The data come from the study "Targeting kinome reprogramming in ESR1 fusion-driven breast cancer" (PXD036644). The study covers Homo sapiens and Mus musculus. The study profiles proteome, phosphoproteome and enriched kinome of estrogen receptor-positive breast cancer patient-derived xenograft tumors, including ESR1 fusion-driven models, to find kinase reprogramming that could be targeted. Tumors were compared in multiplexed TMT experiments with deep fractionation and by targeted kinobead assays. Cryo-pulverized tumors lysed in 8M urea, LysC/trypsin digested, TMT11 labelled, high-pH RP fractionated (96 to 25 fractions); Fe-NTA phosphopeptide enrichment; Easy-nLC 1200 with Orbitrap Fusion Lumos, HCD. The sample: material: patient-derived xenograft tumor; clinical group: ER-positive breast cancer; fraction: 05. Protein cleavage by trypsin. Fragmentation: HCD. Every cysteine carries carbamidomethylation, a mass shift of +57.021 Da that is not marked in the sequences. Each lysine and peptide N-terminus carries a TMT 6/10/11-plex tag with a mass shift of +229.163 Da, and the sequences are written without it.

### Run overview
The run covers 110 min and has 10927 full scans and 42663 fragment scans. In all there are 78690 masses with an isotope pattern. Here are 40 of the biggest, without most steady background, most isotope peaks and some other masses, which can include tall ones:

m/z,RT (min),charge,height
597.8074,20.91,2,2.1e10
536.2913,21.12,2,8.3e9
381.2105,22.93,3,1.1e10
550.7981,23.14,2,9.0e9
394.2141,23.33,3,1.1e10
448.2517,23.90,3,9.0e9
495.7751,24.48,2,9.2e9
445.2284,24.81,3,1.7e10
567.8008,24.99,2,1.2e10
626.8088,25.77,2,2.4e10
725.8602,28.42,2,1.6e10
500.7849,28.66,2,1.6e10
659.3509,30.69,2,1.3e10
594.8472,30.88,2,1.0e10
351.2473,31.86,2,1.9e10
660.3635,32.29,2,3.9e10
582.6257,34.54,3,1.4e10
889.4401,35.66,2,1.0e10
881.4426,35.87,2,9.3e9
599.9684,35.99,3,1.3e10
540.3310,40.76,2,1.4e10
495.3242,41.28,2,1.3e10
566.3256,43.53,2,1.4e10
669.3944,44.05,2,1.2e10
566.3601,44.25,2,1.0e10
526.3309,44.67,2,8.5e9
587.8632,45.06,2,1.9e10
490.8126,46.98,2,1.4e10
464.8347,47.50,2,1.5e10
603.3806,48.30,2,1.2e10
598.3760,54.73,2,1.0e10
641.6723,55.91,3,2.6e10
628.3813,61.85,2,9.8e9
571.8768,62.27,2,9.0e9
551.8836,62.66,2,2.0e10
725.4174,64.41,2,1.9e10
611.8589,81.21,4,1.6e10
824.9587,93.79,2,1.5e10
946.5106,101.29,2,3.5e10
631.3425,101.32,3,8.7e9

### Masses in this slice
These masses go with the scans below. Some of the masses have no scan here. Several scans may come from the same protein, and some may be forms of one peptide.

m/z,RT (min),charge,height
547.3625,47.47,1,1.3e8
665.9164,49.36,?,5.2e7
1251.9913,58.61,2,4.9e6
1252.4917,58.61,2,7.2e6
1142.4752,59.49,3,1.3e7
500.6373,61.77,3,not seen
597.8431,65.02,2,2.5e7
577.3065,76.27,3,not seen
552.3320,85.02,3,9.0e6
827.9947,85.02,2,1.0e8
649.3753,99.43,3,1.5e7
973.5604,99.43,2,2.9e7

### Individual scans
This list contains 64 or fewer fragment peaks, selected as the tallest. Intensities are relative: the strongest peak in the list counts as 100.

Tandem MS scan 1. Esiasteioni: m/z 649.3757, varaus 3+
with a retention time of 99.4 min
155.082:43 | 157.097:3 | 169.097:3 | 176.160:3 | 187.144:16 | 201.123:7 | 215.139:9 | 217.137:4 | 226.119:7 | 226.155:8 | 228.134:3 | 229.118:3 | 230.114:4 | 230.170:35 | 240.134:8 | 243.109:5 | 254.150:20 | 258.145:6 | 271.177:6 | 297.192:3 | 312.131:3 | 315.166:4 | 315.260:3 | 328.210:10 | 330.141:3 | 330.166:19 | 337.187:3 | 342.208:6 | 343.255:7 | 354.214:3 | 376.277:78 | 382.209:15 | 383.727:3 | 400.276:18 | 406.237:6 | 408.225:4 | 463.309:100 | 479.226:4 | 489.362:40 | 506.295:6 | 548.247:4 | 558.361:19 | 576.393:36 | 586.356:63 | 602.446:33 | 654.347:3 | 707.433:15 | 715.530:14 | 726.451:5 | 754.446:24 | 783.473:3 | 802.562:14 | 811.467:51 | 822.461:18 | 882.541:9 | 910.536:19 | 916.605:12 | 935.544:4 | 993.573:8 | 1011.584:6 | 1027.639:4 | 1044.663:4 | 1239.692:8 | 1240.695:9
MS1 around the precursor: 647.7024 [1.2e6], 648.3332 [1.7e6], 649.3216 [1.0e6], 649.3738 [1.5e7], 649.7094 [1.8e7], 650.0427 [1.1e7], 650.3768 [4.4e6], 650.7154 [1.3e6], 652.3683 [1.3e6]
Peaks accounted for: 157.097 [int(GV)]; 169.097 [int(PA)]; 187.144 [int(TL-CO)]; 201.123 [int(VT)]; 215.139 [int(TL)]; 226.119 [int(PAG)]; 228.134 [int(AGV)]; 229.118 [int(LD)]; 230.170 [tag ion]; 240.134 [int(GVT-H2O)]; 258.145 [int(GVT)]; 315.260 [a(1)]; 330.166 [int(TLD)]; 343.255 [b(1)]; 376.277 [y(1)]; 400.276 [b(2)]; 463.309 [y(2)]; 558.361 [a(3)]; 576.393 [y(3)]; 586.356 [b(3)]; 707.433 [y(4)]; 726.451 [a(5)]; 754.446 [b(5)]; 783.473 [a(6)]; 811.467 [b(6)]; 822.461 [y(5)]; 882.541 [a(7)]; 910.536 [b(7)]; 935.544 [y(6)]; 993.573 [b(8)-H2O]; 1011.584 [b(8)]; 1239.692 [b(10)]; 1240.695 [b(10) iso1]
Proposed peptide: LGWPAGVTLDMISK
How sure: very strong, 99%
From: Low-density lipoprotein receptor-related protein 2 (LRP2, P98164)

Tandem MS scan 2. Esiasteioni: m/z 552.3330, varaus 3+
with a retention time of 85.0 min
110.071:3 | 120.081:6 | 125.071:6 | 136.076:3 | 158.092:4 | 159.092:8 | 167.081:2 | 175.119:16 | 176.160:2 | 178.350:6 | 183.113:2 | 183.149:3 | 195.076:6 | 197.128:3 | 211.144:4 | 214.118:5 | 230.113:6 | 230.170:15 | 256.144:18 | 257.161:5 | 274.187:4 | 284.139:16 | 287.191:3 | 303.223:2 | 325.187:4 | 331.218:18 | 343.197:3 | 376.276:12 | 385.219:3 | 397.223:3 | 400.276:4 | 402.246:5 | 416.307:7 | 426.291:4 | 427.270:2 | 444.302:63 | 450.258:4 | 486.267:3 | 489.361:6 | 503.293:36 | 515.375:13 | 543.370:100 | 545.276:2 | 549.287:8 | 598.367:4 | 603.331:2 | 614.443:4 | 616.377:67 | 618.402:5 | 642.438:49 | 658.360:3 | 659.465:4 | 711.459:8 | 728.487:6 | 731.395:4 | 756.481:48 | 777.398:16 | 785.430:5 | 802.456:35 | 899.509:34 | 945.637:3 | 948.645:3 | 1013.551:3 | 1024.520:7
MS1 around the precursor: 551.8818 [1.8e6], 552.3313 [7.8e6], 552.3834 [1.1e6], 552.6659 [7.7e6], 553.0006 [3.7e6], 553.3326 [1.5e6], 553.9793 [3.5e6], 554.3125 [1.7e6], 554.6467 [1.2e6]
Peaks accounted for: 158.092 [y(1)-NH3]; 159.092 [imm(W)]; 175.119 [y(1)]; 214.118 [int(VN)]; 230.113 [int(TQ)]; 230.170 [tag ion]; 256.144 [int(PW-CO)]; 257.161 [y(2)-NH3]; 274.187 [y(2)]; 284.139 [int(PW)]; 303.223 [a(1)]; 325.187 [int(LTQ-H2O)]; 331.218 [b(1)]; 343.197 [int(LTQ)]; 385.219 [y(3)-NH3]; 397.223 [int(PWL)]; 402.246 [y(3)]; 416.307 [a(2)]; 426.291 [b(2)-H2O]; 444.302 [b(2)]; 450.258 [y(7)(2+)]; 486.267 [y(4)-NH3]; 503.293 [y(4)]; 515.375 [a(3)]; 543.370 [b(3)]; 598.367 [y(5)-H2O]; 614.443 [a(4)]; 616.377 [y(5)]; 642.438 [b(4)]; 728.487 [a(5)]; 756.481 [b(5)]; 785.430 [y(6)-NH3]; 802.456 [y(6)]; 899.509 [y(7)]; 1013.551 [y(8)]
Proposed peptide: TLVVNPWLTQVR
How sure: very strong, 99%
From: Low-density lipoprotein receptor-related protein 2 (LRP2, P98164)

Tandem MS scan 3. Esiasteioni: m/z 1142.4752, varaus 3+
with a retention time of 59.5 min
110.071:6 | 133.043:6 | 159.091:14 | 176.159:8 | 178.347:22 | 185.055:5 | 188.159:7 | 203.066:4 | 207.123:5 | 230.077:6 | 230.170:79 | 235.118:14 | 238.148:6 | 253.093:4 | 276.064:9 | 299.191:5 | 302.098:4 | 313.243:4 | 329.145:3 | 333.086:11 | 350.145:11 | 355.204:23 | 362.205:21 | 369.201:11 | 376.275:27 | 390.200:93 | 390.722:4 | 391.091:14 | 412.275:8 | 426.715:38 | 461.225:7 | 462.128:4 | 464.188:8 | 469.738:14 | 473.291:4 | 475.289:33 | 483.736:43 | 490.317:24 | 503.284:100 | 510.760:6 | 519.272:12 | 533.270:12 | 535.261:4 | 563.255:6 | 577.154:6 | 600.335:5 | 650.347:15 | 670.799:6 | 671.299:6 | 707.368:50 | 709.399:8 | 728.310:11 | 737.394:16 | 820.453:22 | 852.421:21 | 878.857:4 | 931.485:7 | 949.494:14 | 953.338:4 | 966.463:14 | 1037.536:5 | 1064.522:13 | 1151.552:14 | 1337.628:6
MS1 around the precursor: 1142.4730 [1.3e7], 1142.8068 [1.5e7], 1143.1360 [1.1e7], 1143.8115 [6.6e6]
Peaks accounted for: 110.071 [imm(H)]; 133.043 [imm(C(cam))]; 159.091 [imm(W)]; 185.055 [int(SD-H2O)]; 203.066 [int(SD)]; 207.123 [int(PH-CO)]; 230.077 [int(DN)]; 230.170 [tag ion]; 235.118 [int(PH)]; 253.093 [int(HD)]; 276.064 [int(CD)]; 302.098 [int(DDA)]; 329.145 [int(DNV)]; 333.086 [int(DCG)]; 350.145 [int(PHD)]; 362.205 [a(1)]; 369.201 [b(4)(2+)]; 376.275 [y(1)]; 390.200 [b(1)]; 391.091 [int(CDD)]; 426.715 [b(5)(2+)]; 462.128 [int(CDDA)]; 464.188 [int(PHDN)]; 473.291 [y(2)-NH3]; 475.289 [a(2)]; 483.736 [b(6)(2+)]; 490.317 [y(2)]; 503.284 [b(2)]; 533.270 [b(7)(2+)]; 563.255 [int(PHDNV)]; 600.335 [b(3)]; 650.347 [y(3)]; 670.799 [b(9)(2+)]; 671.299 [b(9)(2+) iso1]; 707.368 [y(4)]; 709.399 [a(4)]; 728.310 [b(10)(2+)]; 737.394 [b(4)]; 820.453 [y(5)]; 852.421 [b(5)]; 878.857 [b(13)(2+)]; 931.485 [y(6)-H2O]; 949.494 [y(6)]; 966.463 [b(6)]; 1064.522 [y(7)]; 1151.552 [y(8)]; 1337.628 [y(9)]
Proposed peptide: CIPHDNVCDDADDCGDWSDELGCNK
How sure: very strong, 99%
From: Low-density lipoprotein receptor-related protein 2 (LRP2, P98164)

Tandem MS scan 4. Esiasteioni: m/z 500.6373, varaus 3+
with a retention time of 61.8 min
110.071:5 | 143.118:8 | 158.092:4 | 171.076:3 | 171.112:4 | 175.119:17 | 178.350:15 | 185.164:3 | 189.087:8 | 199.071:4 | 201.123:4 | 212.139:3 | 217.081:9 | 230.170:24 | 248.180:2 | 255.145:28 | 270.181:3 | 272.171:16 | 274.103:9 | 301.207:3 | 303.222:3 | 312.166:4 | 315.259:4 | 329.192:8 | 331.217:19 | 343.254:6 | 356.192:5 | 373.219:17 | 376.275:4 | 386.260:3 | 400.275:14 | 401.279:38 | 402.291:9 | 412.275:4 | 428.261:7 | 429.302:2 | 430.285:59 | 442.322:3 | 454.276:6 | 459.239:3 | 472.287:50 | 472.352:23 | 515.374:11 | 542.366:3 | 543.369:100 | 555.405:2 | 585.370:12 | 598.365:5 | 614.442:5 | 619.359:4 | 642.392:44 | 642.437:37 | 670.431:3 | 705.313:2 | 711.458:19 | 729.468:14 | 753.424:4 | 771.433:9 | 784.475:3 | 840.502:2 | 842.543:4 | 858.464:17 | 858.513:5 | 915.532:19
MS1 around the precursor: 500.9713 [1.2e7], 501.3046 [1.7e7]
Peaks accounted for: 143.118 [int(GI-CO)]; 158.092 [y(1)-NH3]; 171.112 [int(GI)]; 175.119 [y(1)]; 189.087 [int(SE-CO)]; 199.071 [int(SE-H2O)]; 201.123 [int(VT)]; 217.081 [int(SE)]; 230.170 [tag ion]; 255.145 [y(2)-NH3]; 270.181 [int(GIV)]; 272.171 [y(2)]; 274.103 [int(SEG)]; 303.222 [a(1)]; 331.217 [b(1)]; 356.192 [y(3)-NH3]; 373.219 [y(3)]; 402.291 [a(2)]; 412.275 [b(2)-H2O]; 430.285 [b(2)]; 454.276 [y(4)-H2O]; 472.287 [y(4)]; 515.374 [a(3)]; 543.369 [b(3)]; 585.370 [y(5)]; 614.442 [a(4)]; 642.392 [y(6)]; 642.437 [b(4)]; 711.458 [b(5)-H2O]; 729.468 [b(5)]; 753.424 [y(7)-H2O]; 771.433 [y(7)]; 840.502 [b(6)-H2O]; 858.464 [y(8)]; 858.513 [b(6)]; 915.532 [b(7)]
Proposed peptide: TVLVSEGIVTPR
How sure: very strong, 99%
From: Low-density lipoprotein receptor-related protein 2 (LRP2, P98164)

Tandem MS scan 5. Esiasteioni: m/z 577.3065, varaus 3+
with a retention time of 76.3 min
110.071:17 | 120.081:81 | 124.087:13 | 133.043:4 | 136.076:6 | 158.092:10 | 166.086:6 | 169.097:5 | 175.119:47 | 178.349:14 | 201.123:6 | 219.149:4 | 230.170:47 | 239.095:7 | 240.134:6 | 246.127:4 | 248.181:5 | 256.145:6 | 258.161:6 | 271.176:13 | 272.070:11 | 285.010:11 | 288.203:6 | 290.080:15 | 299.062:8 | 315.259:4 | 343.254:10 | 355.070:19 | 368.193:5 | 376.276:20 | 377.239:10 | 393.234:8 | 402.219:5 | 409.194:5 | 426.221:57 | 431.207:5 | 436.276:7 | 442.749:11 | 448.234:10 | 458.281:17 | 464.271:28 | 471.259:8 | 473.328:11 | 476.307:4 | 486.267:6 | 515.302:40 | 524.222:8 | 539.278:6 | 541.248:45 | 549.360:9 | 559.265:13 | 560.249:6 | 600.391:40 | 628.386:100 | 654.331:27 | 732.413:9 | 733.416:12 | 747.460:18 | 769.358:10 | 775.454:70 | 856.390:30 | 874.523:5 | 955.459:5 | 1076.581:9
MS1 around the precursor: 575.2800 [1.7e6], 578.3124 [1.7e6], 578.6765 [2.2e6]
Peaks accounted for: 110.071 [imm(H)]; 120.081 [imm(F)]; 158.092 [y(1)-NH3]; 175.119 [y(1)]; 230.170 [tag ion]; 315.259 [a(1)]; 343.254 [b(1)]; 409.194 [y(4)-NH3]; 426.221 [y(4)]; 458.281 [b(2)]; 515.302 [b(3)]; 524.222 [y(5)-NH3]; 541.248 [y(5)]; 600.391 [a(4)]; 628.386 [b(4)]; 654.331 [y(6)]; 747.460 [a(5)]; 769.358 [y(7)]; 775.454 [b(5)]; 856.390 [y(8)]; 874.523 [b(6)]; 955.459 [y(9)]; 1076.581 [b(8)]
Proposed peptide: LDGLFVSDLN(+0.98)GGHR
How sure: very strong, 99%
From: Low-density lipoprotein receptor-related protein 2 (LRP2, P98164)

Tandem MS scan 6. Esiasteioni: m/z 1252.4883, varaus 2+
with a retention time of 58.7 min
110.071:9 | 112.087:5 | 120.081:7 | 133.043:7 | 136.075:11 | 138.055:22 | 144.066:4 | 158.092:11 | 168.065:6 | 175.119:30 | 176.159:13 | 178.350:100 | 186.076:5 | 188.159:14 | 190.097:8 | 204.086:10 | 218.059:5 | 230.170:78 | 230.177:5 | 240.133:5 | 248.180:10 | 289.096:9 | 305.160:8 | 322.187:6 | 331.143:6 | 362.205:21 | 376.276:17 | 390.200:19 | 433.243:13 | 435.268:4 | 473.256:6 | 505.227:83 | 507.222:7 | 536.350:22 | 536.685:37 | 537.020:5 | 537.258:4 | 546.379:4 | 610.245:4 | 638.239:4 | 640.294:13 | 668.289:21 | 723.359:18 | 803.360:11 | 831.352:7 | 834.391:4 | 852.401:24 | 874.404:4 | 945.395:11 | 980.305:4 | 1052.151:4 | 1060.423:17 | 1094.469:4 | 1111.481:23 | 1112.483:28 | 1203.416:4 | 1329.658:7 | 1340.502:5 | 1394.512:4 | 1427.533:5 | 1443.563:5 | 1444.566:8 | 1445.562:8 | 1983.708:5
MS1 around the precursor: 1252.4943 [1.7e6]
Peaks accounted for: 112.087 [imm(R-NH3)]; 120.081 [imm(F)]; 133.043 [imm(C(cam))]; 136.075 [imm(Y)]; 158.092 [y(1)-NH3]; 175.119 [y(1)]; 230.170 [tag ion]; 289.096 [int(AGC)]; 305.160 [y(2)-NH3]; 322.187 [y(2)]; 331.143 [int(GCL)]; 362.205 [a(1)]; 390.200 [b(1)]; 435.268 [y(3)]; 505.227 [b(2)]; 640.294 [a(3)]; 668.289 [b(3)]; 723.359 [y(6)]; 803.360 [a(4)]; 831.352 [b(4)]; 834.391 [y(7)-H2O]; 852.401 [y(7)]; 945.395 [b(5)]; 1060.423 [b(6)]; 1111.481 [y(10)]; 1112.483 [y(10) iso1]; 1203.416 [b(7)-NH3]; 1443.563 [y(13)]; 1444.566 [y(13) iso1]; 1445.562 [y(13) iso2]
Proposed peptide: CDYYNDCGDGSDEAGCLFR at M+1
How sure: very strong, 99%
From: Low-density lipoprotein receptor-related protein 2 (LRP2, P98164)

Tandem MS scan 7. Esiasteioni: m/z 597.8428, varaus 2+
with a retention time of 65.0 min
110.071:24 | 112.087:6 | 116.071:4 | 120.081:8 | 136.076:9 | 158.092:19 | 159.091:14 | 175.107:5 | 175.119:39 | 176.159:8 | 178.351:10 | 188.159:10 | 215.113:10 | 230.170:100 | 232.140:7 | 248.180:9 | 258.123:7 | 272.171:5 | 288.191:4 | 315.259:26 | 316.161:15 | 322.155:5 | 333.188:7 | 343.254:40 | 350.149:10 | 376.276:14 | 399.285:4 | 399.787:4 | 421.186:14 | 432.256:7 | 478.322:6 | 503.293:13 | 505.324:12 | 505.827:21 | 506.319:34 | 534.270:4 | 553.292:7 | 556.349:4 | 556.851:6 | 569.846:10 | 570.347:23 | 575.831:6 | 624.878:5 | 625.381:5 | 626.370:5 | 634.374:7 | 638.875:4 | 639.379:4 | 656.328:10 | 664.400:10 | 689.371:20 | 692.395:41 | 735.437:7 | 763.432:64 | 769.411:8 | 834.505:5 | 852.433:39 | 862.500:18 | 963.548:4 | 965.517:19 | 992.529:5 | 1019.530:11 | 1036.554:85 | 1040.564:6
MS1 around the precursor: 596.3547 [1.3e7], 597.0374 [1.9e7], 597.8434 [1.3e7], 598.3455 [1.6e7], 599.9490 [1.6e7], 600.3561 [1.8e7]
Peaks accounted for: 112.087 [imm(R-NH3)]; 136.076 [imm(Y)]; 158.092 [y(1)-NH3]; 159.091 [imm(W)]; 175.119 [y(1)]; 215.113 [y(2)-NH3]; 230.170 [tag ion]; 232.140 [y(2)]; 258.123 [int(WA)]; 315.259 [a(1)]; 316.161 [y(3)-NH3]; 322.155 [int(YW-CO)]; 333.188 [y(3)]; 343.254 [b(1)]; 350.149 [int(YW)]; 421.186 [int(YWA)]; 432.256 [y(4)]; 478.322 [a(2)]; 503.293 [y(5)]; 506.319 [b(2)]; 664.400 [a(3)]; 689.371 [y(6)]; 692.395 [b(3)]; 735.437 [a(4)]; 763.432 [b(4)]; 834.505 [a(5)]; 852.433 [y(7)]; 862.500 [b(5)]; 963.548 [b(6)]
Proposed peptide: LYWAVTGR
How sure: very strong, 99%
From: Low-density lipoprotein receptor-related protein 2 (LRP2, P98164)

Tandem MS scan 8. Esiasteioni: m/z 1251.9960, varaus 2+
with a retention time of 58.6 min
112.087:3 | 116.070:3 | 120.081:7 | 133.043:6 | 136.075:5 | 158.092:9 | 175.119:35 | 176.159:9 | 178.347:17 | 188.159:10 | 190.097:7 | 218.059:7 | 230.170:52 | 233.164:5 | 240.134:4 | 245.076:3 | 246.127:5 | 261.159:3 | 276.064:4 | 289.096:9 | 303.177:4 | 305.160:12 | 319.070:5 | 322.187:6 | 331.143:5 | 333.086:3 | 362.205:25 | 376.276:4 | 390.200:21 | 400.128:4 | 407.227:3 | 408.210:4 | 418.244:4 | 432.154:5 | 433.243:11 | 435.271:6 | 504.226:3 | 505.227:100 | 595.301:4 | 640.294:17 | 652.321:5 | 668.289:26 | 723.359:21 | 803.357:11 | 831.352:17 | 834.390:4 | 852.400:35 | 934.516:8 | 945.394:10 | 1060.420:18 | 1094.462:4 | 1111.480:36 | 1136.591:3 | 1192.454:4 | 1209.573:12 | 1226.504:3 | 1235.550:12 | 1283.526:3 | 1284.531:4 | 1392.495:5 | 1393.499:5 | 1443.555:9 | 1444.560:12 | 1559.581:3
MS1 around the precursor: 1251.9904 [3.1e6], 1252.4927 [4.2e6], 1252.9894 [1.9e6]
Peaks accounted for: 112.087 [imm(R-NH3)]; 120.081 [imm(F)]; 133.043 [imm(C(cam))]; 136.075 [imm(Y)]; 158.092 [y(1)-NH3]; 175.119 [y(1)]; 218.059 [int(CG)]; 230.170 [tag ion]; 233.164 [int(LF-CO)]; 245.076 [int(DE)]; 261.159 [int(LF)]; 276.064 [int(DC)]; 289.096 [int(AGC)]; 305.160 [y(2)-NH3]; 322.187 [y(2)]; 331.143 [int(GCL)]; 333.086 [int(DCG)]; 362.205 [a(1)]; 390.200 [b(1)]; 418.244 [y(3)-NH3]; 435.271 [y(3)]; 505.227 [b(2)]; 595.301 [y(4)]; 640.294 [a(3)]; 652.321 [y(5)]; 668.289 [b(3)]; 723.359 [y(6)]; 803.357 [a(4)]; 831.352 [b(4)]; 834.390 [y(7)-H2O]; 852.400 [y(7)]; 945.394 [b(5)]; 1060.420 [b(6)]; 1094.462 [y(10)-NH3]; 1111.480 [y(10)]; 1226.504 [y(11)]; 1283.526 [y(12)]; 1284.531 [y(12) iso1]; 1392.495 [b(9)]; 1393.499 [b(9) iso1]; 1443.555 [y(13)]; 1444.560 [y(13) iso1]
Proposed peptide: CDYYNDCGDGSDEAGCLFR
How sure: very strong, 99%
From: Low-density lipoprotein receptor-related protein 2 (LRP2, P98164)

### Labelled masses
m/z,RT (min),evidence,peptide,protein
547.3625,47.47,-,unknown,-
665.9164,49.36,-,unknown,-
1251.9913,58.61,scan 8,CDYYNDCGDGSDEAGCLFR,LRP2
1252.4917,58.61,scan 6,CDYYNDCGDGSDEAGCLFR at M+1,LRP2
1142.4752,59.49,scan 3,CIPHDNVCDDADDCGDWSDELGCNK,LRP2
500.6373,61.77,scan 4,TVLVSEGIVTPR,LRP2
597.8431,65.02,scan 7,LYWAVTGR,LRP2
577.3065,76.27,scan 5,LDGLFVSDLN(+0.98)GGHR,LRP2
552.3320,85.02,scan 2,TLVVNPWLTQVR,LRP2
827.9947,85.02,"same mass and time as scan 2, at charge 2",TLVVNPWLTQVR,LRP2
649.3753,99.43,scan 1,LGWPAGVTLDMISK,LRP2
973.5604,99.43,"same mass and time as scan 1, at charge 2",LGWPAGVTLDMISK,LRP2

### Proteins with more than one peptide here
- Scans 1, 2, 3, 4, 5, 6, 7 and 8: 7 peptides of Low-density lipoprotein receptor-related protein 2 (LRP2, P98164). These scans cover residues 556-569, 1933-1940, 2226-2237, 2760-2778, 3291-3304, 3940-3964 and 4308-4319 of its 4655 residues.